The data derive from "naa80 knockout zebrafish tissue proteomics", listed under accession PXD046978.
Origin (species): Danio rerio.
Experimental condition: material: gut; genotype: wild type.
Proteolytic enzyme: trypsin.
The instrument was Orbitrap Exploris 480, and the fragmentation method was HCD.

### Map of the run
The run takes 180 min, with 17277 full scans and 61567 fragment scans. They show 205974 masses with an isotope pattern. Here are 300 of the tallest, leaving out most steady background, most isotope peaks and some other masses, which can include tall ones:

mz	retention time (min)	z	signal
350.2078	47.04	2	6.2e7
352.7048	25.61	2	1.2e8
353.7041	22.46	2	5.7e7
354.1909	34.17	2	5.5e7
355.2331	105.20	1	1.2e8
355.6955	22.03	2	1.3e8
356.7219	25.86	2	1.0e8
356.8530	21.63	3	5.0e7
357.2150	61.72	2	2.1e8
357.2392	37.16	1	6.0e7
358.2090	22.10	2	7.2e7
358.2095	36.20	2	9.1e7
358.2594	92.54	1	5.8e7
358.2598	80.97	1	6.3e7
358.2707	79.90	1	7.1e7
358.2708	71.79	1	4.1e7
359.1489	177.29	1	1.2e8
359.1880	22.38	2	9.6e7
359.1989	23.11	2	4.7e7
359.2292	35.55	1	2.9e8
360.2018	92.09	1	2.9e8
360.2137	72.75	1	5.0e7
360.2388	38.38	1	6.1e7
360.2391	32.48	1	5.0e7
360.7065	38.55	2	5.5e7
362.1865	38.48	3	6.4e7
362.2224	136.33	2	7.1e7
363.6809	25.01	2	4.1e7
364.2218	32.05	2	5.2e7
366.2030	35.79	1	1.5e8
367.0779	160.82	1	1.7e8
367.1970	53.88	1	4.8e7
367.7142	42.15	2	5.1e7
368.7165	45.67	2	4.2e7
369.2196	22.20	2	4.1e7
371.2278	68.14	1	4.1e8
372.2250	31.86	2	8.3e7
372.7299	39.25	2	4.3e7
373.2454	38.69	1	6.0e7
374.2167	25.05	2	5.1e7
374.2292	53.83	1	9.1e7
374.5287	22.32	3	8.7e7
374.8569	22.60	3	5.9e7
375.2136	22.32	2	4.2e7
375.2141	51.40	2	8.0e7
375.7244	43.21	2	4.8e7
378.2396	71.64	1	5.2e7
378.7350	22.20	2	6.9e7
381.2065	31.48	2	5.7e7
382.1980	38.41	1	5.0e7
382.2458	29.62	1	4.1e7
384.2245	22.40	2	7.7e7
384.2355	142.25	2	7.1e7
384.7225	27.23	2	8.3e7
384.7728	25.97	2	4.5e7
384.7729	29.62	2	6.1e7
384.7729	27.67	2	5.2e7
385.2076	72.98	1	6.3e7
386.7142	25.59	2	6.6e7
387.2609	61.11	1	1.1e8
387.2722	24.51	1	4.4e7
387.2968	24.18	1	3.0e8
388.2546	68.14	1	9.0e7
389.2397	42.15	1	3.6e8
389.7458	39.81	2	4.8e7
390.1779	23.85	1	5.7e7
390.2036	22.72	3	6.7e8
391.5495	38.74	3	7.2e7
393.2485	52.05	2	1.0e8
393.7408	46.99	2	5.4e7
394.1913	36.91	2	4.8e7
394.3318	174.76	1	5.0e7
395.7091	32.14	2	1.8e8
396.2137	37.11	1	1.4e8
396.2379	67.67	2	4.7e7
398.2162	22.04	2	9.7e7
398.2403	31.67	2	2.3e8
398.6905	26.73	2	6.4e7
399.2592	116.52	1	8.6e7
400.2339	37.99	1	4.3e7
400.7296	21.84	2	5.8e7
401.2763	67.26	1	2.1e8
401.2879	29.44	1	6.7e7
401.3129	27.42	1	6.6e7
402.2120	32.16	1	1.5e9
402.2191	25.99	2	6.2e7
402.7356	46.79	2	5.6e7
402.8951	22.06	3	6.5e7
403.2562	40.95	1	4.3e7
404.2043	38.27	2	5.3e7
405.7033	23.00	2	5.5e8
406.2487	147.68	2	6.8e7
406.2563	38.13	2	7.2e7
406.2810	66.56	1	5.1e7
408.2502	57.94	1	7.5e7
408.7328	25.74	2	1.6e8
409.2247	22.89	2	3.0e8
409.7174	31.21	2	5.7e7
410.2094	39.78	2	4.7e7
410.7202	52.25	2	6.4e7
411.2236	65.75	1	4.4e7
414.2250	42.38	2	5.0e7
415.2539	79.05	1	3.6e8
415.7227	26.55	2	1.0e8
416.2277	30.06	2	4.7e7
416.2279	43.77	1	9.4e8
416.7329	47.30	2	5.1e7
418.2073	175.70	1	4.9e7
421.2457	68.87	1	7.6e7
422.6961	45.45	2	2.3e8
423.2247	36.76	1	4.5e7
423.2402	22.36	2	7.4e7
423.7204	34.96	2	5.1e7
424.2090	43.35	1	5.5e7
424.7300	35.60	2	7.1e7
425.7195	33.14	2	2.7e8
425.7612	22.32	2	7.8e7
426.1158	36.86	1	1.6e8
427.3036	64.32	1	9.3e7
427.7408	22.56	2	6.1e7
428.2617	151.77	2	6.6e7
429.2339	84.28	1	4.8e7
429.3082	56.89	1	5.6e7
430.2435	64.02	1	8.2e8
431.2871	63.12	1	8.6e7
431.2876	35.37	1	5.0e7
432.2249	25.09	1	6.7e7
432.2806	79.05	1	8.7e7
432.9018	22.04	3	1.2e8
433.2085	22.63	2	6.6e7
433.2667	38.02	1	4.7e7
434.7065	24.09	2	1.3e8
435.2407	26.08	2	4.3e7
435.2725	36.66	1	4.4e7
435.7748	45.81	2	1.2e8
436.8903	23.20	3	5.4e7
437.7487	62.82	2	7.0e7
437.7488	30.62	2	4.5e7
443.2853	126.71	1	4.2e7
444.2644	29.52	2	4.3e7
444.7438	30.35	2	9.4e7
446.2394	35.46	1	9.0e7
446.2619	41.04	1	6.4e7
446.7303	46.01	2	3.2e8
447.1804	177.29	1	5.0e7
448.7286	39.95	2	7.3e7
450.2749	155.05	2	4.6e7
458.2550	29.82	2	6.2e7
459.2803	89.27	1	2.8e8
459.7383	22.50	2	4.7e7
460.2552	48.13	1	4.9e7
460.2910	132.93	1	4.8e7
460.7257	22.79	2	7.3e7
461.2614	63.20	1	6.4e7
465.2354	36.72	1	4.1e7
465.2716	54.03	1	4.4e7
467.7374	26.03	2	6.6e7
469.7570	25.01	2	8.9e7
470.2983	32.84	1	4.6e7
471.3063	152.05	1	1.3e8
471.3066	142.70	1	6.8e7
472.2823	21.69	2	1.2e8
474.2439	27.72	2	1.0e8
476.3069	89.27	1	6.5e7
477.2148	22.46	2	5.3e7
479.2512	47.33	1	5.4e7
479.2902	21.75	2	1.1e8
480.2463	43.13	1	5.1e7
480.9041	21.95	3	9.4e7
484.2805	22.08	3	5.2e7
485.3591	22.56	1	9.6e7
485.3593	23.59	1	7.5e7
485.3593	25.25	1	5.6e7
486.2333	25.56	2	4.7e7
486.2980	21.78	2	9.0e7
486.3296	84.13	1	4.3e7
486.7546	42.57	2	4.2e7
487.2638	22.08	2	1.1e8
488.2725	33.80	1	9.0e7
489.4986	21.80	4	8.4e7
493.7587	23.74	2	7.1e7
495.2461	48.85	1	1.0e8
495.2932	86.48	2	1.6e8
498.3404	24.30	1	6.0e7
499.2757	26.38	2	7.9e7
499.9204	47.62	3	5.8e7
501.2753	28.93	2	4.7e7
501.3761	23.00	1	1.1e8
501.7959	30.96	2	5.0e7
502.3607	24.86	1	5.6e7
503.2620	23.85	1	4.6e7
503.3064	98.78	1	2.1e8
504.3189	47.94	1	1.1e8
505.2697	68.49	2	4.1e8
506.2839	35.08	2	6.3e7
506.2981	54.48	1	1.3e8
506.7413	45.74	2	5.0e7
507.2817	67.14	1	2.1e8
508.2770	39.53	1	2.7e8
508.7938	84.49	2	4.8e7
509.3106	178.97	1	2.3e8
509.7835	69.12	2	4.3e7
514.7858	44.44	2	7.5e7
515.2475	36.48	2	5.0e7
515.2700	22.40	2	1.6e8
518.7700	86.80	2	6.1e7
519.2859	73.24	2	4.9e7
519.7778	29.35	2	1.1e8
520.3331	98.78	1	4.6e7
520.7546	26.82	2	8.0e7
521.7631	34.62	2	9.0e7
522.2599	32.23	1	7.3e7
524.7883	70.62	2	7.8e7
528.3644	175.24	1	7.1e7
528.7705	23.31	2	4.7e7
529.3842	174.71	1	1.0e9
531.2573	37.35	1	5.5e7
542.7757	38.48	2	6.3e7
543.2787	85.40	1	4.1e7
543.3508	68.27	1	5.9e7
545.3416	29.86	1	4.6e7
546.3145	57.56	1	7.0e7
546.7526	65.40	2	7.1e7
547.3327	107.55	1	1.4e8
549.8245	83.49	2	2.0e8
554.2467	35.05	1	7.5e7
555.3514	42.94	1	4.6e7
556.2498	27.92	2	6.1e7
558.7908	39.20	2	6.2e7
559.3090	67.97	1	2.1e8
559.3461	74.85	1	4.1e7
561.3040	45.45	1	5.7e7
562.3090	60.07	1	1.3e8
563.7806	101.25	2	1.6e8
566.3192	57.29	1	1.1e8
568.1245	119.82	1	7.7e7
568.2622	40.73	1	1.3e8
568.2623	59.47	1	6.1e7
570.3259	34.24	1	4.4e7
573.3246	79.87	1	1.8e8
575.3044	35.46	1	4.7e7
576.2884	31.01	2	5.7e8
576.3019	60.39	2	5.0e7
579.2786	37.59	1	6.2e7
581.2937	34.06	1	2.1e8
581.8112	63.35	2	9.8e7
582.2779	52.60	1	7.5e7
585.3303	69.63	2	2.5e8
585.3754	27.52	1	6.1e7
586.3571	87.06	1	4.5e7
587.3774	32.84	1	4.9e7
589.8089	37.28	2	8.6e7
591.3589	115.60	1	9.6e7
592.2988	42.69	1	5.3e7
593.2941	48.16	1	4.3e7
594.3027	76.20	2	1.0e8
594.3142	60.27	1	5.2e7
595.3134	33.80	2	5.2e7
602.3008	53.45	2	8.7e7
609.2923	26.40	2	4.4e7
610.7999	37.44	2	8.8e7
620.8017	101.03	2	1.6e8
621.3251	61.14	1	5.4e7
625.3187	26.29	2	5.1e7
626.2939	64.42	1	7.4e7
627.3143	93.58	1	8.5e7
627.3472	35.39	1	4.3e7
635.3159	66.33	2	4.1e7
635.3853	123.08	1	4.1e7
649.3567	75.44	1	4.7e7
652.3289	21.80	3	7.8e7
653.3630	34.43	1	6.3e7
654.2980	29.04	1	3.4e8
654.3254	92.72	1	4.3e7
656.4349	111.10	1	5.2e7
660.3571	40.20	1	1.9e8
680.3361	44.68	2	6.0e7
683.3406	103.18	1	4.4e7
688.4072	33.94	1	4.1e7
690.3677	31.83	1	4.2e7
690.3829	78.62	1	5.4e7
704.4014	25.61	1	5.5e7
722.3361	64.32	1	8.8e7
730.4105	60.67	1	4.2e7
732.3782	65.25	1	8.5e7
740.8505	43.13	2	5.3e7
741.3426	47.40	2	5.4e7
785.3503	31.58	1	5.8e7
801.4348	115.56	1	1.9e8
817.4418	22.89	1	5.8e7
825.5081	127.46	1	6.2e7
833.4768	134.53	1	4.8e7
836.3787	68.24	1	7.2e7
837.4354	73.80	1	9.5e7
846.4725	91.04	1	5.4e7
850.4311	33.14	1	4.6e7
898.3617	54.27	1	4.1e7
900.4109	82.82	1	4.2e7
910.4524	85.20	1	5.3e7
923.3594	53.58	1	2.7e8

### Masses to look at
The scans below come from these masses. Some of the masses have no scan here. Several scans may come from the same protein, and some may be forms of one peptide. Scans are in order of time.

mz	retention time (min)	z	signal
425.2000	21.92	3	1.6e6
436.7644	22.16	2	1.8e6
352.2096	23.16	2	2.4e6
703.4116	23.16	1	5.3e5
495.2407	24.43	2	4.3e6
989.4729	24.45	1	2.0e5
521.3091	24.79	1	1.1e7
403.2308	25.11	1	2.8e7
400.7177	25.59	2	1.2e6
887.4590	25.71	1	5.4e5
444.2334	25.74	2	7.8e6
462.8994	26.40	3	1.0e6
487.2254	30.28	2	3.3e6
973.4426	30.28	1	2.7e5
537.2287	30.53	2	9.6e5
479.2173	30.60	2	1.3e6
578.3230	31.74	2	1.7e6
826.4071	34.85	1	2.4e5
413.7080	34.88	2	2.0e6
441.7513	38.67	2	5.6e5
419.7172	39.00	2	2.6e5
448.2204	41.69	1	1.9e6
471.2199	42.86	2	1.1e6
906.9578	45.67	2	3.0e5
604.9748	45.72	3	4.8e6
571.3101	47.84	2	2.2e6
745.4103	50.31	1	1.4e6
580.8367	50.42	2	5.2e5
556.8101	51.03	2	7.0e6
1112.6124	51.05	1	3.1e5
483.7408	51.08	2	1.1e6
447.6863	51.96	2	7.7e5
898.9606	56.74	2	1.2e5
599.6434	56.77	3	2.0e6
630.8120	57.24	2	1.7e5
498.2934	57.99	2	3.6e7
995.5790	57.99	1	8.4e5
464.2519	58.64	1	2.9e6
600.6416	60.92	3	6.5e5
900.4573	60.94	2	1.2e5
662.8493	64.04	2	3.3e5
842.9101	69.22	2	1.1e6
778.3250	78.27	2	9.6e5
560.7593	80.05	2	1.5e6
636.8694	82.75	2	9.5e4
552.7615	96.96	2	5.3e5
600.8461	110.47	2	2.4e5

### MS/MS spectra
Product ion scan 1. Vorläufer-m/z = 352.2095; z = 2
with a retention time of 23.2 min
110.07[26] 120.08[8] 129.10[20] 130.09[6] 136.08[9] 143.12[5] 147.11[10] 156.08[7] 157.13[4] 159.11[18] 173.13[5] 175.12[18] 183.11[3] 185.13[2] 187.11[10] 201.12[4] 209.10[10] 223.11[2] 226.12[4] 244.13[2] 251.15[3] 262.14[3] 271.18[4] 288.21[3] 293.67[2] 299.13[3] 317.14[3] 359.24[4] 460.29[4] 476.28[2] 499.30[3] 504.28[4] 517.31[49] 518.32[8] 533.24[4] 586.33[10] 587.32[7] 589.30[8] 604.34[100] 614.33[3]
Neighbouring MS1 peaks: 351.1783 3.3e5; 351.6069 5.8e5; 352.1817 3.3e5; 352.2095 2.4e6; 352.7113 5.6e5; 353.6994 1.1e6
Fragment matches: y(1) (175.12), y(2) (288.21), y(3) (359.24), y(4) (460.29), y(5) (517.31), y(6) (604.34), b(2) (187.11), b(3) (244.13), y(2)-NH3 (271.18), y(5)-H2O (499.30), y(6)-H2O (586.33), y(6)-NH3 (587.32), y(6)-H2O^2 (293.67), b(3)-H2O (226.12), a(2) (159.11), int(AI-CO) (157.13), int(AI) (185.13), int(SGTA) (317.14)
Best match: VSGTAIR
Match confidence: 0.99
Protein: Fumarylacetoacetase isoform X1 (fah, A0AC58FY41)

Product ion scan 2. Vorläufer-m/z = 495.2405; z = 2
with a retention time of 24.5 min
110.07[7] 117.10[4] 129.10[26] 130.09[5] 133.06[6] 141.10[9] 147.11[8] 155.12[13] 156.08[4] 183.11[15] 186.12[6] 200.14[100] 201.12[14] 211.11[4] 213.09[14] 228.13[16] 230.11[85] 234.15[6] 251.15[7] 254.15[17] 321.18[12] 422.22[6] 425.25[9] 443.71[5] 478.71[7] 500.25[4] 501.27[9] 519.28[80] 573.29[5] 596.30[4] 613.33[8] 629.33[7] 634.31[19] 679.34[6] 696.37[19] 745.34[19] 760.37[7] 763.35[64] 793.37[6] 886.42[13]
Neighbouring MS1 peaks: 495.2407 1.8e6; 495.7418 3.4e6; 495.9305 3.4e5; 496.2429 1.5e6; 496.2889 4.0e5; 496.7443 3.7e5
Fragment matches: y(1) (133.06), y(2) (230.11), b(2) (186.12), b(5) (500.25), b(6) (613.33), b(7) (760.37), y(2)-NH3 (213.09), b(6)-NH3 (596.30), b(7)-CH4SO (696.37)
Best match: GKENALM[+15.9949]PN
Match confidence: 0.99
Protein: Fumarylacetoacetase isoform X1 (fah, A0AC58FY41)

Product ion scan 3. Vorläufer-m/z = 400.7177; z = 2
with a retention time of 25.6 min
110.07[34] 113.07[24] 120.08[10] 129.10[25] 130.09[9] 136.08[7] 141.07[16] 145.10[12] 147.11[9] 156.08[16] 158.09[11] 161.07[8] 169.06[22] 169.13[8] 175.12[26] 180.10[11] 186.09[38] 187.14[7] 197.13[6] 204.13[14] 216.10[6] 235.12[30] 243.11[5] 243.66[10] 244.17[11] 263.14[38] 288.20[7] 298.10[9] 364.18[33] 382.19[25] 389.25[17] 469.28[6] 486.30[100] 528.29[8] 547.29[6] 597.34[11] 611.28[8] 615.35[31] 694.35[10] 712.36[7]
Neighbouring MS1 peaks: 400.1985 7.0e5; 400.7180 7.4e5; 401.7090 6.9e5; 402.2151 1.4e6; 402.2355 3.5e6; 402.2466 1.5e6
Fragment matches: y(1) (175.12), y(2) (288.20), y(3) (389.25), y(4) (486.30), y(4)^2 (243.66), y(5) (615.35), b(2) (186.09), y(4)-NH3 (469.28), y(5)-H2O (597.34), y(6)-NH3 (712.36), b(2)-NH3 (169.06), b(3)-NH3 (298.10), a(2) (158.09)
Best match: ANEPTLR
Match confidence: 0.99
Protein: Fumarylacetoacetase isoform X1 (fah, A0AC58FY41)

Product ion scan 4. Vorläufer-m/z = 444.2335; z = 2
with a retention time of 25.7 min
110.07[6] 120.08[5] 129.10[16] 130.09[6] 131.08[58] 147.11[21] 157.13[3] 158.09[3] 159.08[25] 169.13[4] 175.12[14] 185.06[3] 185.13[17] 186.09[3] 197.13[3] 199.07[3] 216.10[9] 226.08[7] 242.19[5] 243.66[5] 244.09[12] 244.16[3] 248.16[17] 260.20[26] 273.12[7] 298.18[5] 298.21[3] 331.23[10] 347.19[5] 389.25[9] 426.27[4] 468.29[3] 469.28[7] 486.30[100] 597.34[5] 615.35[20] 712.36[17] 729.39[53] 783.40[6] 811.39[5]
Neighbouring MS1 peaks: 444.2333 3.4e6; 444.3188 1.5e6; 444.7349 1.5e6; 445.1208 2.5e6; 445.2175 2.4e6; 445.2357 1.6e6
Compared with scan 3, the neutral mass is about 87.03 Da heavier. Recurring here: that scan's y(1), y(3), y(4), y(4)^2 and y(5). Moved by the same mass: scan 3's b(2) to 273.12 (b(3) here).
Fragment matches: y(1) (175.12), y(3) (389.25), y(4) (486.30), y(4)^2 (243.66), y(5) (615.35), y(6) (729.39), b(2) (159.08), b(3) (273.12), y(1)-NH3 (158.09), y(4)-H2O (468.29), y(4)-NH3 (469.28), y(5)-H2O (597.34), y(6)-NH3 (712.36), y(7)-NH3 (783.40), a(2) (131.08), int(AN) (186.09), int(NE-CO) (216.10), int(NE-H2O) (226.08), int(NE) (244.09)
Best match: SANEPTLR
Match confidence: 0.99
Protein: Fumarylacetoacetase isoform X1 (fah, A0AC58FY41)

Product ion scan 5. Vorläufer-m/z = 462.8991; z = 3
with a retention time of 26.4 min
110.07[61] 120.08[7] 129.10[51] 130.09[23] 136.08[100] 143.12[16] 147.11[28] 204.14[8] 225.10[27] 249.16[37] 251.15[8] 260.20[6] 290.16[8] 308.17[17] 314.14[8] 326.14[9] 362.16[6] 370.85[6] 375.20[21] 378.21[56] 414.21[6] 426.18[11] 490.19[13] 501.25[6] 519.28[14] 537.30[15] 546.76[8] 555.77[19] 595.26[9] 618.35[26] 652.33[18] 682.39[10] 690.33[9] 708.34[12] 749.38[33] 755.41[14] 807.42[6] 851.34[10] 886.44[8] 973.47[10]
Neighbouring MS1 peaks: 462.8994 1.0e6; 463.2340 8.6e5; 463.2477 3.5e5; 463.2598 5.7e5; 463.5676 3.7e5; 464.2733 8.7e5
Fragment matches: y(1) (147.11), y(2) (260.20), y(4) (537.30), y(5) (652.33), y(6) (749.38), y(6)^2 (375.20), y(7) (886.44), y(8) (973.47), y(9)^2 (555.77), y(9)^3 (370.85), b(3) (414.21), y(1)-H2O (129.10), y(1)-NH3 (130.09), y(9)-H2O^2 (546.76), a(2) (249.16), int(HS) (225.10), int(IH) (251.15), int(HSH) (362.16), int(PDYN) (490.19), immonium H (110.07), immonium Y (136.08)
Best match: YIHSHPDYNIK
Match confidence: 0.99
Protein: C3/C5 convertase (cfbl, A2VD28)

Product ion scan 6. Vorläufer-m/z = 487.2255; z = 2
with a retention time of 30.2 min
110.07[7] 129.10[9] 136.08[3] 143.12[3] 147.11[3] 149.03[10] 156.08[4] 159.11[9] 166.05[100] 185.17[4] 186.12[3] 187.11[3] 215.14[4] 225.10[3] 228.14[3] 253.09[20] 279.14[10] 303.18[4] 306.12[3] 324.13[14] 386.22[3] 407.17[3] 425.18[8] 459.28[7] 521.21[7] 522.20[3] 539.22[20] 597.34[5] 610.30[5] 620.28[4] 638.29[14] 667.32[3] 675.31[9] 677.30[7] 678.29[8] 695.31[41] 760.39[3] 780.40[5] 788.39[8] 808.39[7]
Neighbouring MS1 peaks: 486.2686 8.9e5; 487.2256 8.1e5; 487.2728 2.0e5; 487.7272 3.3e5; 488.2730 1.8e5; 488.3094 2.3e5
Fragment matches: y(1) (166.05), y(2) (279.14), b(2) (253.09), b(3) (324.13), b(4) (425.18), b(5) (539.22), b(6) (638.29), b(7) (695.31), b(8) (808.39), y(2)-CH4SO (215.14), b(3)-H2O (306.12), b(4)-H2O (407.17), b(5)-H2O (521.21), b(5)-NH3 (522.20), b(6)-H2O (620.28), b(7)-H2O (677.30), b(7)-NH3 (678.29), a(2) (225.10), a(6) (610.30), a(7) (667.32), a(8) (780.40), immonium H (110.07)
Best match: DHATNVGIM[+15.9949]
Match confidence: 0.99
Protein: Fumarylacetoacetase isoform X1 (fah, A0AC58FY41)

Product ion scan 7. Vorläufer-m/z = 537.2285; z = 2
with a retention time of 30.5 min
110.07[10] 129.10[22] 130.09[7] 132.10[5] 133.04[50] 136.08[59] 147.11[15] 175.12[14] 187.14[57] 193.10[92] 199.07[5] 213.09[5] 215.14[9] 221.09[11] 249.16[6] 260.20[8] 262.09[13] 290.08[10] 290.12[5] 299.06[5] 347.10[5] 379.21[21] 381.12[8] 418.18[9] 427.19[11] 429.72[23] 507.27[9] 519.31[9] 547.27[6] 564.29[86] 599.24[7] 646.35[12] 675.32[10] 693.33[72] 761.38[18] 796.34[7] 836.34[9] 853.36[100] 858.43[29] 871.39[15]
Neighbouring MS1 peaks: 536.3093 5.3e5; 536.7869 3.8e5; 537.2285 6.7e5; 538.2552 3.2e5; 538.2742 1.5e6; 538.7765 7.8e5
Fragment matches: y(1) (175.12), y(3) (379.21), y(4) (507.27), y(5) (564.29), y(6) (693.33), y(7) (853.36), y(7)^2 (427.19), b(2) (221.09), b(3) (381.12), y(5)-NH3 (547.27), y(6)-H2O (675.32), y(7)-NH3 (836.34), y(7)-H2O^2 (418.18), a(2) (193.10), int(C[+57.0215]E-CO) (262.09), int(C[+57.0215]E) (290.08), int(C[+57.0215]EG) (347.10), immonium C(cam) (133.04), immonium Y (136.08)
Best match: GYC[+57.0215]EGQGFR
Match confidence: 0.99
Protein: Fumarylacetoacetase isoform X1 (fah, A0AC58FY41)

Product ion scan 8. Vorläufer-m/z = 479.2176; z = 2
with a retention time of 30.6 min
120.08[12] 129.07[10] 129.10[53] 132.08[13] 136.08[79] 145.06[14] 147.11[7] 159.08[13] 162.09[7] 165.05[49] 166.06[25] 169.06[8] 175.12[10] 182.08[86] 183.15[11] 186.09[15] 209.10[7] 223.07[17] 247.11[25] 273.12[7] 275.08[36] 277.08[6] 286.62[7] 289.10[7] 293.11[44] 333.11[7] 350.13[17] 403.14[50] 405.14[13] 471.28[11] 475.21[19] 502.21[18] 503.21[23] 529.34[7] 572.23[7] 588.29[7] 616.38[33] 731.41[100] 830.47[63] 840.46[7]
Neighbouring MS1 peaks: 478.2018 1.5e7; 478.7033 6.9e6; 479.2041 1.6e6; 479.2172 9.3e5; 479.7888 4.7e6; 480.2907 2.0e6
Fragment matches: y(1) (166.06), y(2) (223.07), b(2) (209.10), b(4) (475.21), b(5) (588.29), y(2)-CH4SO (159.08), immonium F (120.08)
Best match: AHEHIFGM[+15.9949]
Match confidence: 0.80
Protein: Fumarylacetoacetase isoform X1 (fah, A0AC58FY41), if the peptide is right

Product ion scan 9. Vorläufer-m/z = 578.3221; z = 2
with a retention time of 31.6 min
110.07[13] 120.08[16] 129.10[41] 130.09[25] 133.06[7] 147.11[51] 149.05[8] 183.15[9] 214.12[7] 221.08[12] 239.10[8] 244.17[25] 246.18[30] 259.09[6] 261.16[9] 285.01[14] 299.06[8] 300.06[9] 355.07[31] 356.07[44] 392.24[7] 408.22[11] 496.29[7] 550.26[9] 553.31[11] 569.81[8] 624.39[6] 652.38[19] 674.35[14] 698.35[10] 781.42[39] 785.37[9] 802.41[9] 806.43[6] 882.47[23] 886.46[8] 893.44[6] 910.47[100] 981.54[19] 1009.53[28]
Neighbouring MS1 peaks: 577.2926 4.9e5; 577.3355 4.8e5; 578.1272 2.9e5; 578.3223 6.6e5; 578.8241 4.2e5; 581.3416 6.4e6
Fragment matches: y(1) (147.11), y(2) (246.18), y(8) (886.46), b(4) (496.29), b(5) (553.31), b(6) (652.38), b(7) (781.42), b(8) (910.47), b(9) (1009.53), y(1)-H2O (129.10), y(1)-NH3 (130.09), y(9)-H2O (981.54), b(8)-NH3 (893.44), a(6) (624.39), a(8) (882.47), prec-NH3^2 (569.81), int(EE) (259.09)
Best match: RLPEGVEEVK
Match confidence: 0.99
Protein: Glyoxylate reductase/hydroxypyruvate reductase (grhpra, Q504F9)

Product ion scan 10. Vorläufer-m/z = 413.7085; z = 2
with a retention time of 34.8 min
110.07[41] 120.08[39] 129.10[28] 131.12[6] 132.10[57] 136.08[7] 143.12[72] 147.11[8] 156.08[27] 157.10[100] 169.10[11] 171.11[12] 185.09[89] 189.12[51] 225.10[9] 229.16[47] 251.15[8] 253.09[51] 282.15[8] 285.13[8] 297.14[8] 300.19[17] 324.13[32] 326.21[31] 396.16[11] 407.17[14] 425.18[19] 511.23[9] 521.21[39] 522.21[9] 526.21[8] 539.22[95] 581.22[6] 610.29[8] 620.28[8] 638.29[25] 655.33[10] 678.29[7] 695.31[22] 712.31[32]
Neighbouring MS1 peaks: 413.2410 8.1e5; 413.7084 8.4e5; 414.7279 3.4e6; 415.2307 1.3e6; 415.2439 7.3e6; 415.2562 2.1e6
Relative to scan 6, the neutral mass is about 147.03 Da lighter. Shared peaks include scan 6's b(2), b(3), b(4), b(5), b(6) and b(7). Moved by the same mass: that scan's y(2) to 132.10 (y(1) here).
Fragment matches: y(1) (132.10), y(2) (189.12), b(2) (253.09), b(3) (324.13), b(4) (425.18), b(5) (539.22), b(6) (638.29), b(7) (695.31), y(2)-H2O (171.11), b(4)-H2O (407.17), b(5)-H2O (521.21), b(6)-H2O (620.28), b(7)-NH3 (678.29), a(2) (225.10), a(5) (511.23), a(6) (610.29), int(VG-CO) (129.10), int(VG) (157.10), immonium H (110.07)
Best match: DHATNVGI
Match confidence: 0.99
Protein: Fumarylacetoacetase isoform X1 (fah, A0AC58FY41)

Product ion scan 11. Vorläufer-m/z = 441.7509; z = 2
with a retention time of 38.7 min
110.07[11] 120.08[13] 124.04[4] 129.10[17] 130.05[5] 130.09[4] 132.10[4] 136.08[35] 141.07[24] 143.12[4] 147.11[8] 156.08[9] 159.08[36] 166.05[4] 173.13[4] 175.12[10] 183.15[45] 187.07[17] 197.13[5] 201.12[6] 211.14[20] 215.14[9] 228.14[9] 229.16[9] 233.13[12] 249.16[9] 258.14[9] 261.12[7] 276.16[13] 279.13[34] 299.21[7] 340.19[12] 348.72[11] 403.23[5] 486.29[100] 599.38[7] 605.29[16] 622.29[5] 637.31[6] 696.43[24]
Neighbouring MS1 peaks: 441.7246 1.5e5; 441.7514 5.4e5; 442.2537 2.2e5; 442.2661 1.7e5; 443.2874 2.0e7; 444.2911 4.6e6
Fragment matches: y(1) (147.11), y(2) (276.16), y(4) (486.29), y(5) (599.38), y(6) (696.43), y(6)^2 (348.72), b(2) (187.07), y(1)-H2O (129.10), y(1)-NH3 (130.09), y(2)-H2O (258.14), a(2) (159.08), int(EPI) (340.19)
Best match: GEPIPIEK
Match confidence: 0.99
Protein: Fumarylacetoacetase isoform X1 (fah, A0AC58FY41)

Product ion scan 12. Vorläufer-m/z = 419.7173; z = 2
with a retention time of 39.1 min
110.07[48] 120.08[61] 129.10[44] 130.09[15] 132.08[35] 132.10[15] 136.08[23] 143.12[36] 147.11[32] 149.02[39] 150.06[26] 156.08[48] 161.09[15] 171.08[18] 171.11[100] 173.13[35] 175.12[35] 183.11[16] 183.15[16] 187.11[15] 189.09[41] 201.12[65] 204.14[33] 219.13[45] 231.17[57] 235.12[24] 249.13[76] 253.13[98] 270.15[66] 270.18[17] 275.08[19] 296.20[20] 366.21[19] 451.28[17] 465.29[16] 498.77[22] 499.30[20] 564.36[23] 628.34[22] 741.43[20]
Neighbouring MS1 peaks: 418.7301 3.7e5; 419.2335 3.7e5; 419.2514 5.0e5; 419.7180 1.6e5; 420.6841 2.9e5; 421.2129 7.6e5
Fragment matches: y(1) (156.08), y(2) (253.13), y(3) (366.21), y(4) (465.29), y(5) (564.36), b(2) (275.08), y(2)-H2O (235.12), immonium H (110.07)
Best match: NC[+57.0215]VVLPH
Match confidence: 0.99
Protein: Glyoxylate reductase/hydroxypyruvate reductase (grhpra, Q504F9)

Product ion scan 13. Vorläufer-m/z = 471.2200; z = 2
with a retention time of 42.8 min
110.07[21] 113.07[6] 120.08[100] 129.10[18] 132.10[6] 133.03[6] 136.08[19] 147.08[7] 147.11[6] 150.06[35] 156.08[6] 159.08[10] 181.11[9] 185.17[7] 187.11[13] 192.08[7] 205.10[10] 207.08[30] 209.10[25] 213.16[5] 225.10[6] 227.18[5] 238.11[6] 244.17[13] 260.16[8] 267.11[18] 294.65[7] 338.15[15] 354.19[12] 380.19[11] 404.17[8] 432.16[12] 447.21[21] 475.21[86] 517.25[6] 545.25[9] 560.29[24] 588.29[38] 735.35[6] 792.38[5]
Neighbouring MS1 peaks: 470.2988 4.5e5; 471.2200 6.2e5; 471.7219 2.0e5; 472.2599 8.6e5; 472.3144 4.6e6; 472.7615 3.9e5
Fragment matches: y(1) (150.06), y(2) (207.08), b(2) (209.10), b(3) (338.15), b(4) (475.21), b(4)^2 (238.11), b(5) (588.29), b(5)^2 (294.65), b(6) (735.35), b(7) (792.38), a(2) (181.11), a(4) (447.21), a(5) (560.29), int(FG) (205.10), int(HE) (267.11), int(EHI) (380.19), int(HEH) (404.17), int(HEHI) (517.25), immonium H (110.07), immonium F (120.08)
Best match: AHEHIFGM
Match confidence: 0.99
Protein: Fumarylacetoacetase isoform X1 (fah, A0AC58FY41)

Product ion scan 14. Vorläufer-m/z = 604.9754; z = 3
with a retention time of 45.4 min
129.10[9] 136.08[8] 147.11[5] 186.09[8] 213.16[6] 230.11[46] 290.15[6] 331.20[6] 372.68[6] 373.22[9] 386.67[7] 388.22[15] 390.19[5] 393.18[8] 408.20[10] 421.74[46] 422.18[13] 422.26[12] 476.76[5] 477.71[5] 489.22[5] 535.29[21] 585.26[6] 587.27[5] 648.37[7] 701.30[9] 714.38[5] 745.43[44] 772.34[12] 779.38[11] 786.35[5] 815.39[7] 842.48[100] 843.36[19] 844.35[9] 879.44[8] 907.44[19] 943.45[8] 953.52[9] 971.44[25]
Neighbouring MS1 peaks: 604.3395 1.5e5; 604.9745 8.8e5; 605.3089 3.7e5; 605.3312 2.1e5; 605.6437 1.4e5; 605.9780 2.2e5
Fragment matches: y(1) (147.11), y(3) (331.20), y(4) (388.22), y(5) (535.29), y(6) (648.37), y(7) (745.43), y(7)^2 (373.22), y(8) (842.48), y(8)^2 (421.74), b(2) (186.09), b(4) (489.22), b(6) (701.30), b(7) (772.34), b(7)^2 (386.67), b(9) (971.44), y(1)-H2O (129.10), y(9)-NH3 (953.52), y(9)-H2O^2 (476.76), b(8)-CH4SO (779.38), b(9)-CH4SO (907.44), b(9)-NH3^2 (477.71), a(9) (943.45)
Best match: GQM[+15.9949]RPDAAQPPIFGPSK
Match confidence: 0.99
Protein: Fumarylacetoacetase isoform X1 (fah, A0AC58FY41)

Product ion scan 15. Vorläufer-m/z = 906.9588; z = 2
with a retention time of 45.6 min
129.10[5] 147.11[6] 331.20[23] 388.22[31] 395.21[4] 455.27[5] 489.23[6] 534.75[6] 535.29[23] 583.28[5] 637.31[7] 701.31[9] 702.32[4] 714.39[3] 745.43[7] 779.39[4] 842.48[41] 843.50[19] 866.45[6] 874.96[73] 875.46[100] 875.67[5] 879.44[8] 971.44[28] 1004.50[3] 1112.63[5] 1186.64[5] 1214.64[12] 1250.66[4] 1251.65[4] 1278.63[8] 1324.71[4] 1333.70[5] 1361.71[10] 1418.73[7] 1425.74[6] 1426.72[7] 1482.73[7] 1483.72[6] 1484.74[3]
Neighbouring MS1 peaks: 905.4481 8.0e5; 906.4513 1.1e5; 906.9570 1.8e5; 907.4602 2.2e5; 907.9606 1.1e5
Same neutral mass as scan 14, at another charge and at about the same time. Recurring here: that scan's b(6), b(9), y(1), y(3), y(4), y(5), y(7) and y(8).
Fragment matches: y(1) (147.11), y(3) (331.20), y(4) (388.22), y(5) (535.29), y(7) (745.43), y(8) (842.48), y(11) (1112.63), y(13) (1324.71), b(4) (489.23), b(6) (701.31), b(9) (971.44), b(10)^2 (534.75), b(11)^2 (583.28), b(12) (1278.63), b(14) (1482.73), y(1)-H2O (129.10), b(6)-CH4SO (637.31), b(12)-CH4SO (1214.64), b(13)-CH4SO (1361.71), b(14)-CH4SO (1418.73), prec-CH4SO^2 (874.96), int(PPIF) (455.27), prec-CH4SO^2 iso1 (875.46)
Best match: GQM[+15.9949]RPDAAQPPIFGPSK
Match confidence: 0.99
Protein: Fumarylacetoacetase isoform X1 (fah, A0AC58FY41)

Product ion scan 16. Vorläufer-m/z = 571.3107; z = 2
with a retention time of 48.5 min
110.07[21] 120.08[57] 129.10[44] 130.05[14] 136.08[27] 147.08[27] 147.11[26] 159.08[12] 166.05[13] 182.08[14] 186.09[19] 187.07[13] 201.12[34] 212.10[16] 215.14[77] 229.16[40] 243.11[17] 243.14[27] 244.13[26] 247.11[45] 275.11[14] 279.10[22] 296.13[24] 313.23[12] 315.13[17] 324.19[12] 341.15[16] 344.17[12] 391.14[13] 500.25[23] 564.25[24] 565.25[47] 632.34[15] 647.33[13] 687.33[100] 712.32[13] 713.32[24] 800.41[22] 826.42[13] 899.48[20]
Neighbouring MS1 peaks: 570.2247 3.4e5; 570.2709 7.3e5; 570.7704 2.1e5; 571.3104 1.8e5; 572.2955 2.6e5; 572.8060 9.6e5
Fragment matches: y(1) (147.11), y(6) (687.33), y(6)^2 (344.17), y(7) (800.41), y(8) (899.48), b(2) (243.14), y(1)-H2O (129.10), b(3)-H2O (324.19), a(2) (215.14), int(ENA) (315.13), int(PEN) (341.15)
Best match: EIVLPENAEK
Match confidence: 0.70
Protein: Cell division cycle 5-like protein isoform X1 (cdc5l, A0AC58HMF3), if the peptide is right

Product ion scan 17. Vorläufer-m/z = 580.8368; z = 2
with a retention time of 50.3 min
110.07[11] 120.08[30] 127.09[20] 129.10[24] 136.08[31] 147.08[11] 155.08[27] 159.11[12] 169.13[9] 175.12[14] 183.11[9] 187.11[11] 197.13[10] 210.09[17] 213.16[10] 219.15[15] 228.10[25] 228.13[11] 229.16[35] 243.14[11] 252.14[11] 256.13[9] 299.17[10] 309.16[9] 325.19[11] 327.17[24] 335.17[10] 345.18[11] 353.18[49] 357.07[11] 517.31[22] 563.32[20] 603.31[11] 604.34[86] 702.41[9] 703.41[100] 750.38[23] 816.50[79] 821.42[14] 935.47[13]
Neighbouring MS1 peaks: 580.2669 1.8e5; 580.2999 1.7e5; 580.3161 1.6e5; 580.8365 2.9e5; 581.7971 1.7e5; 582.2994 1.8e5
Compared with scan 1, this peptide measures about 457.25 Da heavier. Shared peaks include that scan's y(1), y(5) and y(6). Shifted by that mass: scan 1's y(3) to 816.50 (y(8) here).
Fragment matches: y(1) (175.12), y(5) (517.31), y(6) (604.34), y(7) (703.41), y(8) (816.50), b(4) (345.18), b(3)-H2O (228.10), b(4)-H2O (327.17), int(SV-CO) (159.11), int(SV) (187.11), int(VL) (213.16)
Best match: ASSVLVSGTAIR
Match confidence: 0.90
Protein: Fumarylacetoacetase isoform X1 (fah, A0AC58FY41)

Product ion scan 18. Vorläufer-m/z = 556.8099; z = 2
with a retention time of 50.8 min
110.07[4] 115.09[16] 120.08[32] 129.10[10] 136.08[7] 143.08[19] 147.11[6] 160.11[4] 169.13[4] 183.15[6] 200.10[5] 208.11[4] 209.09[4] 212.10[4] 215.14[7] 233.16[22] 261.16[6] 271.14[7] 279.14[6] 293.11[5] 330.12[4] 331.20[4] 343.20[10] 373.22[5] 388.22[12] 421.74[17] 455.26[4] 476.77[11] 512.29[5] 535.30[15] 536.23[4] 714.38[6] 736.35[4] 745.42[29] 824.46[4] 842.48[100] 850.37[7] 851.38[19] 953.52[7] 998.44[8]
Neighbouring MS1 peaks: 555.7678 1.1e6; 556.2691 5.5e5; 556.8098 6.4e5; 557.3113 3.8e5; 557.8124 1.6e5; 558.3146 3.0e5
Relative to scan 15, this peptide measures about 700.30 Da lighter. Shared peaks include scan 15's y(1), y(3), y(4), y(7) and y(8). Moved by the same mass: scan 15's b(9) to 271.14 (b(3) here).
Fragment matches: y(1) (147.11), y(3) (331.20), y(4) (388.22), y(7) (745.42), y(7)^2 (373.22), y(8) (842.48), y(8)^2 (421.74), b(2) (143.08), b(3) (271.14), y(1)-H2O (129.10), y(8)-H2O (824.46), y(9)-NH3 (953.52), y(9)-H2O^2 (476.77), a(2) (115.09), int(AQ) (200.10), int(IF-CO) (233.16), int(IF) (261.16), int(PPIF) (455.26), immonium F (120.08)
Best match: AAQPPIFGPSK
Match confidence: 0.99
Protein: Fumarylacetoacetase isoform X1 (fah, A0AC58FY41)

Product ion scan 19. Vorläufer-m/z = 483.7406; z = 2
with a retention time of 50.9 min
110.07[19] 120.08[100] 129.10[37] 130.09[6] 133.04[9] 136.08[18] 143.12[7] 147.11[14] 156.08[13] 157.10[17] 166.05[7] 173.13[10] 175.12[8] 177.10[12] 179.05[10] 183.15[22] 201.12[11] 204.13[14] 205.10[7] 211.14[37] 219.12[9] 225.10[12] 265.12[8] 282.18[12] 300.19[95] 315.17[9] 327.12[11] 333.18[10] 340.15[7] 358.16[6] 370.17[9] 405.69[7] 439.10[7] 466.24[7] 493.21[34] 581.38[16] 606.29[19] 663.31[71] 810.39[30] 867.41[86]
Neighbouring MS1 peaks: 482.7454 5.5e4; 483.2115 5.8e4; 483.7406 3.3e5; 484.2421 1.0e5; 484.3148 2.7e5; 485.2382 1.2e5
Fragment matches: y(1) (147.11), y(2) (204.13), y(3) (333.18), y(4) (493.21), y(5) (606.29), y(6) (663.31), y(7) (810.39), y(7)^2 (405.69), y(8) (867.41), b(2) (157.10), y(1)-NH3 (130.09), y(3)-H2O (315.17), a(2) (129.10), int(GF-CO) (177.10), int(GF) (205.10), immonium F (120.08), immonium C(cam) (133.04)
Best match: VGFGLC[+57.0215]EGK
Match confidence: 0.99
Protein: Fumarylacetoacetase isoform X1 (fah, A0AC58FY41)

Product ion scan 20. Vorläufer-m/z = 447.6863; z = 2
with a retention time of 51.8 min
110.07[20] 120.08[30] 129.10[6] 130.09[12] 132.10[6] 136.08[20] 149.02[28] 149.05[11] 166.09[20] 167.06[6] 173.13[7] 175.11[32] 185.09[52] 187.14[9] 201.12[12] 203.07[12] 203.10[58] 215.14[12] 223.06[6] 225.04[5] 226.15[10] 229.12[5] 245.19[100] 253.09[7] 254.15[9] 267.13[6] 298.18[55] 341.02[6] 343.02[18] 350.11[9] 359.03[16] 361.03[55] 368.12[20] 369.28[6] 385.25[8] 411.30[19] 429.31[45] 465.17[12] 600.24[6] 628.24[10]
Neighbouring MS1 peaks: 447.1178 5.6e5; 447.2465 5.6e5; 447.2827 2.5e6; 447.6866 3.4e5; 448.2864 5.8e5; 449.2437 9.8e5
Fragment matches: y(1) (166.09), y(2) (267.13), b(2) (253.09), b(3) (368.12), b(4) (465.17), b(5) (628.24), b(3)-H2O (350.11), a(5) (600.24), immonium H (110.07), immonium F (120.08), immonium Y (136.08)
Best match: HDDPYTF
Match confidence: 0.70
Protein: Fumarylacetoacetase isoform X1 (fah, A0AC58FY41), if the peptide is right

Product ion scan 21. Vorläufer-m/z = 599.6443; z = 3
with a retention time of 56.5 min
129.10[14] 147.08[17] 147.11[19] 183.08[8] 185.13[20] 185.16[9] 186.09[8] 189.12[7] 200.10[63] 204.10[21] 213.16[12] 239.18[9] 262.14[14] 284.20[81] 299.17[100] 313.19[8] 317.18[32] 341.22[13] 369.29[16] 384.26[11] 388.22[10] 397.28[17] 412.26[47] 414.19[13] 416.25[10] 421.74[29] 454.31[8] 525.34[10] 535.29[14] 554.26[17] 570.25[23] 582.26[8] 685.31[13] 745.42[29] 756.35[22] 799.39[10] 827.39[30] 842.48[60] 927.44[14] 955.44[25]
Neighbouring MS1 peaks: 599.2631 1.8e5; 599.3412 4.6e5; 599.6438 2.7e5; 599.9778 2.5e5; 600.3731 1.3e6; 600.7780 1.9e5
Compared with scan 15, this peptide measures about 15.99 Da lighter. Recurring here: scan 15's y(1), y(4), y(5), y(7) and y(8). Moved by the same mass: scan 15's b(6) to 685.31, b(9) to 955.44.
Fragment matches: y(1) (147.11), y(4) (388.22), y(5) (535.29), y(7) (745.42), y(8) (842.48), y(8)^2 (421.74), b(2) (186.09), b(6) (685.31), b(7) (756.35), b(8) (827.39), b(8)^2 (414.19), b(9) (955.44), y(1)-H2O (129.10), y(3)-H2O (313.19), a(8) (799.39), a(9) (927.44)
Best match: GQMRPDAAQPPIFGPSK
Match confidence: 0.99
Protein: Fumarylacetoacetase isoform X1 (fah, A0AC58FY41)

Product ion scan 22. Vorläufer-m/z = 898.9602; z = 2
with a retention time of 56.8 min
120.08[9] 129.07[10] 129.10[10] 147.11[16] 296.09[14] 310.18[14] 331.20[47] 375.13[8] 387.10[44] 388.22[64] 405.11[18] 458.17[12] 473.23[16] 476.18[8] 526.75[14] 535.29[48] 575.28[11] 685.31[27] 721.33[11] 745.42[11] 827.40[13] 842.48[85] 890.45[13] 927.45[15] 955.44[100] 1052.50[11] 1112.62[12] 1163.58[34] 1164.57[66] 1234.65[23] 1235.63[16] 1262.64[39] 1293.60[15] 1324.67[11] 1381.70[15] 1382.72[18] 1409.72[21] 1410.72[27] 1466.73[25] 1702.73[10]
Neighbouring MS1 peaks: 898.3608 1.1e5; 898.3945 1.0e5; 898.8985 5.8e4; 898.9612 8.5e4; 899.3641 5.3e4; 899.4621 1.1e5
The same neutral mass as scan 21, in a different charge state and at about the same time. Shared peaks include scan 21's b(6), b(8), b(9), y(1), y(4), y(5), y(7) and y(8).
Fragment matches: y(1) (147.11), y(3) (331.20), y(4) (388.22), y(5) (535.29), y(7) (745.42), y(8) (842.48), y(11) (1112.62), y(13) (1324.67), b(4) (473.23), b(6) (685.31), b(8) (827.40), b(9) (955.44), b(10) (1052.50), b(10)^2 (526.75), b(11)^2 (575.28), b(12) (1262.64), b(13) (1409.72), b(14) (1466.73), y(1)-H2O (129.10), a(9) (927.45), a(13) (1381.70), prec-NH3^2 (890.45), immonium F (120.08), b(13) iso1 (1410.72)
Best match: GQMRPDAAQPPIFGPSK
Match confidence: 0.99
Protein: Fumarylacetoacetase isoform X1 (fah, A0AC58FY41)

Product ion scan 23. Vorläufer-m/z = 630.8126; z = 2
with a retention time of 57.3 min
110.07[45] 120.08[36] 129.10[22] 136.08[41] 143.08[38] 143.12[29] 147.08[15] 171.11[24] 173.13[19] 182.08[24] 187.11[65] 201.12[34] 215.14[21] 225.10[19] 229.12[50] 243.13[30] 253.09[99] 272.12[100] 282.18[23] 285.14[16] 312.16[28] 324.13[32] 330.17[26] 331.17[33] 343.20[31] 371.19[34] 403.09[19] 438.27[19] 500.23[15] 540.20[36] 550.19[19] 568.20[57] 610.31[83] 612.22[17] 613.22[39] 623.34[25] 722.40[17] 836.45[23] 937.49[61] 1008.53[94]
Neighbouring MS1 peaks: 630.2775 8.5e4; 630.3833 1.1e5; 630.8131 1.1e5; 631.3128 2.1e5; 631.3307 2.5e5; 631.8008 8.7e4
Relative to scan 10, this peptide measures about 434.21 Da heavier. Shared peaks include scan 10's b(2) and b(3). Moved by the same mass: that scan's y(2) to 623.34 (y(5) here).
Fragment matches: y(5) (623.34), y(6) (722.40), y(7) (836.45), y(8) (937.49), y(9) (1008.53), b(2) (253.09), b(3) (324.13), a(2) (225.10), immonium H (110.07), immonium F (120.08)
Best match: DHATNVGIMFR
Match confidence: 0.99
Protein: Fumarylacetoacetase isoform X1 (fah, A0AC58FY41)

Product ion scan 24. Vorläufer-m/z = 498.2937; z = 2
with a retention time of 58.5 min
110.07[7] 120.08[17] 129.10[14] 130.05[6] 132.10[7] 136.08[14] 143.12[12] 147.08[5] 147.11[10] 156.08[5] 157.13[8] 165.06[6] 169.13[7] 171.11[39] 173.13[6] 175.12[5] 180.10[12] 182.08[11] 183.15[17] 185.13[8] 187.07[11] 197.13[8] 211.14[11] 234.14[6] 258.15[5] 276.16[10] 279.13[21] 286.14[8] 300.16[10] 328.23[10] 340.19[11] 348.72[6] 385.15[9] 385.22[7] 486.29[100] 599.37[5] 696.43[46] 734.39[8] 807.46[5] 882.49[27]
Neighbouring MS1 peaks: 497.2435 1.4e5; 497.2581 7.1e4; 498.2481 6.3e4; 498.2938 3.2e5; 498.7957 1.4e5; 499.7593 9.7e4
Relative to scan 11, this peptide measures about 113.09 Da heavier. Shared peaks include scan 11's y(1), y(2), y(4), y(5), y(6) and y(6)^2. Moved by the same mass: that scan's b(2) to 300.16 (b(3) here).
Fragment matches: y(1) (147.11), y(2) (276.16), y(4) (486.29), y(5) (599.37), y(6) (696.43), y(6)^2 (348.72), y(8) (882.49), b(2) (171.11), b(3) (300.16), y(1)-H2O (129.10), y(2)-H2O (258.15), y(7)-H2O (807.46), a(2) (143.12), int(PI-CO) (183.15), int(GE) (187.07), int(PI) (211.14), int(EPI) (340.19)
Best match: LGEPIPIEK
Match confidence: 0.99
Protein: Fumarylacetoacetase isoform X1 (fah, A0AC58FY41)

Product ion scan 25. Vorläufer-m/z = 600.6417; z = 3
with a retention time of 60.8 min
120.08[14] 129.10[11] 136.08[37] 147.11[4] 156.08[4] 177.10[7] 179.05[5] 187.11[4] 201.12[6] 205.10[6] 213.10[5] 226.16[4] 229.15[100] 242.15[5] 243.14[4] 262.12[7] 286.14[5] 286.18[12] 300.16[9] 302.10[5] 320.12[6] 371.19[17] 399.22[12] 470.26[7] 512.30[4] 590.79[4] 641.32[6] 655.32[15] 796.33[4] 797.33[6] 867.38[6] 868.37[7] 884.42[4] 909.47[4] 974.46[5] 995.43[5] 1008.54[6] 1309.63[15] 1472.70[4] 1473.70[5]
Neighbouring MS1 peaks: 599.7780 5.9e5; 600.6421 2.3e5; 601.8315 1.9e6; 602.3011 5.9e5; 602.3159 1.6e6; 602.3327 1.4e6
Fragment matches: y(2) (229.15), b(2) (226.16), b(8) (909.47), b(9) (1008.54), b(11)^2 (590.79), b(12) (1309.63), b(12)^2 (655.32), b(13) (1472.70), int(DGE) (302.10), immonium Y (136.08), b(13) iso1 (1473.70)
Best match: KPKPEAEEVDGEYVPL
Match confidence: 0.90
Protein: Glyoxylate reductase/hydroxypyruvate reductase (grhpra, Q504F9)

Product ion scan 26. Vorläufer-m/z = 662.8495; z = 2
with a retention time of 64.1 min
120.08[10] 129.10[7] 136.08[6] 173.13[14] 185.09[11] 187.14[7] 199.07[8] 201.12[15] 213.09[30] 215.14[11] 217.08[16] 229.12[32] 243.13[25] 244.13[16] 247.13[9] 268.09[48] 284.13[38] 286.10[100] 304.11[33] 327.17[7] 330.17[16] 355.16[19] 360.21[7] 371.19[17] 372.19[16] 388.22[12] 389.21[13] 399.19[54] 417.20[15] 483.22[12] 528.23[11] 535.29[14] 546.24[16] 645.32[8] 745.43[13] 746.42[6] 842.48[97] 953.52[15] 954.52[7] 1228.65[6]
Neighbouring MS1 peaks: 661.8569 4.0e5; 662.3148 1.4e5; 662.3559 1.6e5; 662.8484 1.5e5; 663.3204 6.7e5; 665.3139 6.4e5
Against scan 18, this peptide measures about 212.08 Da heavier. Shared peaks include that scan's y(4), y(7) and y(8). Moved by the same mass: scan 18's b(2) to 355.16 (b(4) here), b(3) to 483.22 (b(5) here).
Fragment matches: y(4) (388.22), y(5) (535.29), y(7) (745.43), y(8) (842.48), b(2) (213.09), b(3) (284.13), b(4) (355.16), b(5) (483.22), y(1)-H2O (129.10), y(4)-NH3 (371.19), a(2) (185.09), a(4) (327.17), immonium F (120.08)
Best match: PDAAQPPIFGPSK
Match confidence: 0.99
Protein: Fumarylacetoacetase isoform X1 (fah, A0AC58FY41)

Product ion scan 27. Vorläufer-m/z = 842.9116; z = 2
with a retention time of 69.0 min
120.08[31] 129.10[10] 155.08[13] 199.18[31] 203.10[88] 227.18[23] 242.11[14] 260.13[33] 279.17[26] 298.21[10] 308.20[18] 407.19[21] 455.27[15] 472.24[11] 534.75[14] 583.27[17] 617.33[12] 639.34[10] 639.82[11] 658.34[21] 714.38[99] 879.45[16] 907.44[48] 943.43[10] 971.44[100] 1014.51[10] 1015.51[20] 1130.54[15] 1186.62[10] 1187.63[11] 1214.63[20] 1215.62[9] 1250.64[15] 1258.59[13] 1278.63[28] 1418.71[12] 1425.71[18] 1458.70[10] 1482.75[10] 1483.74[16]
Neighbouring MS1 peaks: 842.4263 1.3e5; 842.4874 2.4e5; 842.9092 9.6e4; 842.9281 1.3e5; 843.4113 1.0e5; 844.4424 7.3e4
Compared with scan 15, this peptide measures about 128.09 Da lighter. Shared peaks include that scan's b(9), b(10)^2, b(11)^2 and b(12). Shifted by that mass: scan 15's y(3) to 203.10 (y(2) here), y(4) to 260.13 (y(3) here), y(5) to 407.19 (y(4) here), y(7) to 617.33 (y(6) here), y(8) to 714.38 (y(7) here).
Fragment matches: y(2) (203.10), y(3) (260.13), y(4) (407.19), y(6) (617.33), y(7) (714.38), b(9) (971.44), b(10)^2 (534.75), b(11)^2 (583.27), b(12) (1278.63), b(12)^2 (639.82), b(13) (1425.71), y(3)-H2O (242.11), b(9)-CH4SO (907.44), b(12)-CH4SO (1214.63), a(12) (1250.64), int(GP) (155.08), int(PPI) (308.20), int(PPIF) (455.27), immonium F (120.08)
Best match: GQM[+15.9949]RPDAAQPPIFGPS
Match confidence: 0.90
Protein: Fumarylacetoacetase isoform X1 (fah, A0AC58FY41)

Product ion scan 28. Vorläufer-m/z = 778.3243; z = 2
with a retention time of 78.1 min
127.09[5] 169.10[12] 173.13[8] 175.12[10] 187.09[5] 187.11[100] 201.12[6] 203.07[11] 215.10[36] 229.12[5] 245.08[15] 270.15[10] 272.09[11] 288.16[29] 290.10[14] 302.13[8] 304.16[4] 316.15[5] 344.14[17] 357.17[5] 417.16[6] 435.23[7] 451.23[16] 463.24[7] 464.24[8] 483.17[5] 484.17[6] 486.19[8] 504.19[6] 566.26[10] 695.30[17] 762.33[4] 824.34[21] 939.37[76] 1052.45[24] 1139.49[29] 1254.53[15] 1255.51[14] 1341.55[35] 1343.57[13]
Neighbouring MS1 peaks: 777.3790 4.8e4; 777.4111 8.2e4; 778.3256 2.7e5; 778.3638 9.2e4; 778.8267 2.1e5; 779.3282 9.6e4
Fragment matches: y(1) (175.12), y(3) (451.23), y(4) (566.26), y(5) (695.30), y(6) (824.34), y(7) (939.37), y(8) (1052.45), y(9) (1139.49), y(10) (1254.53), y(11) (1341.55), b(2) (215.10), b(3) (302.13), b(4) (417.16), b(5) (504.19), b(5)-H2O (486.19), a(2) (187.11), int(SI-CO) (173.13), int(SI) (201.12), int(SD) (203.07), int(ID) (229.12), int(DE) (245.08), int(SDS-H2O) (272.09), int(SDS) (290.10)
Best match: DVSDSIDEEDFER
Match confidence: 0.99
Protein: C3/C5 convertase (cfbl, A2VD28)

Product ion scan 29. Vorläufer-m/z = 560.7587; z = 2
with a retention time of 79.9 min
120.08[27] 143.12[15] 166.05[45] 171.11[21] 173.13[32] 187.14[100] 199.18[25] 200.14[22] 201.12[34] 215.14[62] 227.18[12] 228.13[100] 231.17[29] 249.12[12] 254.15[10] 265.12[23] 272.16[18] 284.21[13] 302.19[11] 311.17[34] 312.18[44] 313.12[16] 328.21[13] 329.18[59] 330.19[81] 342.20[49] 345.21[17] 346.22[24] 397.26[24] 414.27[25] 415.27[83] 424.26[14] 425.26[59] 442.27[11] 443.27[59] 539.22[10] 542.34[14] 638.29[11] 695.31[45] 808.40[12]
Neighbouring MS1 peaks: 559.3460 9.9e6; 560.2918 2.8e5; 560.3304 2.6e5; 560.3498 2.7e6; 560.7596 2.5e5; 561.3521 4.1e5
Relative to scan 6, the neutral mass is about 147.07 Da heavier. The peaks in common include scan 6's b(5), b(6), b(7) and b(8). Moved by the same mass: that scan's y(1) to 313.12 (y(2) here).
Fragment matches: y(2) (313.12), b(5) (539.22), b(6) (638.29), b(7) (695.31), b(8) (808.40), y(2)-CH4SO (249.12), immonium F (120.08)
Best match: DHATNVGIM[+15.9949]F
Match confidence: 0.60
Protein: Fumarylacetoacetase isoform X1 (fah, A0AC58FY41), if the peptide is right

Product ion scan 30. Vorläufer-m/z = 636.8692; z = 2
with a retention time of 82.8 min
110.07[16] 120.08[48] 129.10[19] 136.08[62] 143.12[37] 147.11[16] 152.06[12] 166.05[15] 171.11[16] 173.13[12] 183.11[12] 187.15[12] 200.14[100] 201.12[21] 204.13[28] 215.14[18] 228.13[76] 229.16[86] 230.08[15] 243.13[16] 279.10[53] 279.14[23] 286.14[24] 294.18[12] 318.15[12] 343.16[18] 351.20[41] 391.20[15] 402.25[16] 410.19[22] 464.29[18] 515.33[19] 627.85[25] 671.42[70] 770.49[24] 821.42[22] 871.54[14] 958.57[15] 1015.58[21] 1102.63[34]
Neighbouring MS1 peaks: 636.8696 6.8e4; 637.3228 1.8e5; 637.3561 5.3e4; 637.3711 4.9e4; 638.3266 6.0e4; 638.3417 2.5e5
Fragment matches: y(4) (402.25), y(5) (515.33), y(7) (671.42), y(8) (770.49), y(9) (871.54), y(10) (958.57), y(11) (1015.58), y(12) (1102.63), b(2) (171.11), a(2) (143.12), int(GLG) (228.13)
Best match: GLSGSTVGVIGLGR
Match confidence: 0.99
Protein: Glyoxylate reductase/hydroxypyruvate reductase (grhpra, Q504F9)

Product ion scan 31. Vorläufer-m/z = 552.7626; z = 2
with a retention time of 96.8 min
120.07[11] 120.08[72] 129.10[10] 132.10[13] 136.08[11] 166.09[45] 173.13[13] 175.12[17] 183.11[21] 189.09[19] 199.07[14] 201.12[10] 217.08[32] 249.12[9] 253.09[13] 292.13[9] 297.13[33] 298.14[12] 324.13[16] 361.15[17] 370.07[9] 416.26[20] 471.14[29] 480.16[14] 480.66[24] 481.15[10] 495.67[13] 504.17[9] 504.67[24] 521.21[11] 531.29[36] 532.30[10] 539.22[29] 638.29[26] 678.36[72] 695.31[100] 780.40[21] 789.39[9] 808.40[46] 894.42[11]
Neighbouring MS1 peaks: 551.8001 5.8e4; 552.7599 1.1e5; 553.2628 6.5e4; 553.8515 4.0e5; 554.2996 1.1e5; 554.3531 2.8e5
Relative to scan 10, this peptide measures about 278.11 Da heavier. Shared peaks include scan 10's b(2), b(3), b(5), b(6) and b(7).
Fragment matches: y(1) (166.09), y(2) (297.13), b(2) (253.09), b(3) (324.13), b(5) (539.22), b(6) (638.29), b(7) (695.31), b(8) (808.40), b(5)-H2O (521.21), a(8) (780.40), immonium F (120.08)
Best match: DHATNVGIMF
Match confidence: 0.99
Protein: Fumarylacetoacetase isoform X1 (fah, A0AC58FY41)

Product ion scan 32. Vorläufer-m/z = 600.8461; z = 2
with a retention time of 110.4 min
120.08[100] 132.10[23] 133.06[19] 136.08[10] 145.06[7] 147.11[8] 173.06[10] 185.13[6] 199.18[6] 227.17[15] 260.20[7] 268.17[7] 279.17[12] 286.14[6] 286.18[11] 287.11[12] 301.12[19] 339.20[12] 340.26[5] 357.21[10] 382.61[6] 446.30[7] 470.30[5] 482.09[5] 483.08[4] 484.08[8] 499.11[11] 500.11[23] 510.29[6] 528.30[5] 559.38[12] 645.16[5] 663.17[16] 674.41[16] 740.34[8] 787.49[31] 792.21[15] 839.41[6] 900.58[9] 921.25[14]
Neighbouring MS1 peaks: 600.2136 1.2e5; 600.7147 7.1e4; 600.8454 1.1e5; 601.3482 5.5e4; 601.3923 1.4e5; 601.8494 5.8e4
Fragment matches: y(1) (147.11), y(2) (260.20), y(4) (446.30), y(5) (559.38), y(6) (674.41), y(7) (787.49), y(8) (900.58), b(2) (173.06), b(3) (301.12), a(2) (145.06)
Best match: GDQILDLSVIK
Match confidence: 0.99
Protein: Fumarylacetoacetase isoform X1 (fah, A0AC58FY41)

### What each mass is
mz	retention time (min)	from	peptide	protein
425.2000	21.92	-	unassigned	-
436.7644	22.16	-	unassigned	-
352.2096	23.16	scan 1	VSGTAIR	fah
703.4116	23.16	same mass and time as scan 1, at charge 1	VSGTAIR	fah
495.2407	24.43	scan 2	GKENALM[+15.9949]PN	fah
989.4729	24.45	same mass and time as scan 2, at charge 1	GKENALM[+15.9949]PN	fah
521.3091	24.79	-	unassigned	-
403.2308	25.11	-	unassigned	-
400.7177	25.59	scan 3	ANEPTLR	fah
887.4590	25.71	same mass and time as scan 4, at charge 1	SANEPTLR	fah
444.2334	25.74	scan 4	SANEPTLR	fah
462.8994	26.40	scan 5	YIHSHPDYNIK	cfbl
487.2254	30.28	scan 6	DHATNVGIM[+15.9949]	fah
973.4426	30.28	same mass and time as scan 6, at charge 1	DHATNVGIM[+15.9949]	fah
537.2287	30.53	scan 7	GYC[+57.0215]EGQGFR	fah
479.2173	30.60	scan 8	AHEHIFGM[+15.9949] (uncertain)	fah, if the peptide is right
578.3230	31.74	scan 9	RLPEGVEEVK	grhpra
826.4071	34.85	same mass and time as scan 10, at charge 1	DHATNVGI	fah
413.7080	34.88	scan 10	DHATNVGI	fah
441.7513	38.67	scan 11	GEPIPIEK	fah
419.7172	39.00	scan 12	NC[+57.0215]VVLPH	grhpra
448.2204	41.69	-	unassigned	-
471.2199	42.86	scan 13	AHEHIFGM	fah
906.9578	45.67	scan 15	GQM[+15.9949]RPDAAQPPIFGPSK	fah
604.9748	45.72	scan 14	GQM[+15.9949]RPDAAQPPIFGPSK	fah
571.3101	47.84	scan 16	EIVLPENAEK (uncertain)	cdc5l, if the peptide is right
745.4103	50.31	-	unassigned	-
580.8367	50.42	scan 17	ASSVLVSGTAIR	fah
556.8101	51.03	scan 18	AAQPPIFGPSK	fah
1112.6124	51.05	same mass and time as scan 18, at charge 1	AAQPPIFGPSK	fah
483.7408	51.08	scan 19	VGFGLC[+57.0215]EGK	fah
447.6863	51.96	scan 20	HDDPYTF (uncertain)	fah, if the peptide is right
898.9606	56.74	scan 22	GQMRPDAAQPPIFGPSK	fah
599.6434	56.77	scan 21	GQMRPDAAQPPIFGPSK	fah
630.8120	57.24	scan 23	DHATNVGIMFR	fah
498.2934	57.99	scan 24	LGEPIPIEK	fah
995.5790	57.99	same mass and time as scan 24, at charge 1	LGEPIPIEK	fah
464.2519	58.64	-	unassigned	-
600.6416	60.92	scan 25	KPKPEAEEVDGEYVPL	grhpra
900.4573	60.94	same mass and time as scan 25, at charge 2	KPKPEAEEVDGEYVPL	grhpra
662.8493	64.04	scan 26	PDAAQPPIFGPSK	fah
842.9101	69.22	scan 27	GQM[+15.9949]RPDAAQPPIFGPS	fah
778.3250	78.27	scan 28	DVSDSIDEEDFER	cfbl
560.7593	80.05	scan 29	DHATNVGIM[+15.9949]F (uncertain)	fah, if the peptide is right
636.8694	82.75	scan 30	GLSGSTVGVIGLGR	grhpra
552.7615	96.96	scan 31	DHATNVGIMF	fah
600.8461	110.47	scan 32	GDQILDLSVIK	fah

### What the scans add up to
- Scans 1, 2, 3, 4, 6, 7, 10, 11, 13, 14, 15, 17, 18, 19, 21, 22, 23, 24, 26, 27, 31 and 32: 19 peptides of Fumarylacetoacetase isoform X1 (fah, A0AC58FY41). These scans cover residues 38-48, 91-98, 133-152, 164-175, 179-195, 213-229 and 395-412 of its 419 residues. Scans 8, 20 and 29 may belong here too.
- Scans 5 and 28: 2 peptides of C3/C5 convertase (cfbl, A2VD28). These scans cover residues 257-269 and 534-544 of its 751 residues.
- Scans 9, 12, 25 and 30: 4 peptides of Glyoxylate reductase/hydroxypyruvate reductase (grhpra, Q504F9). These scans cover residues 125-134, 150-163, 186-201 and 286-292 of its 327 residues.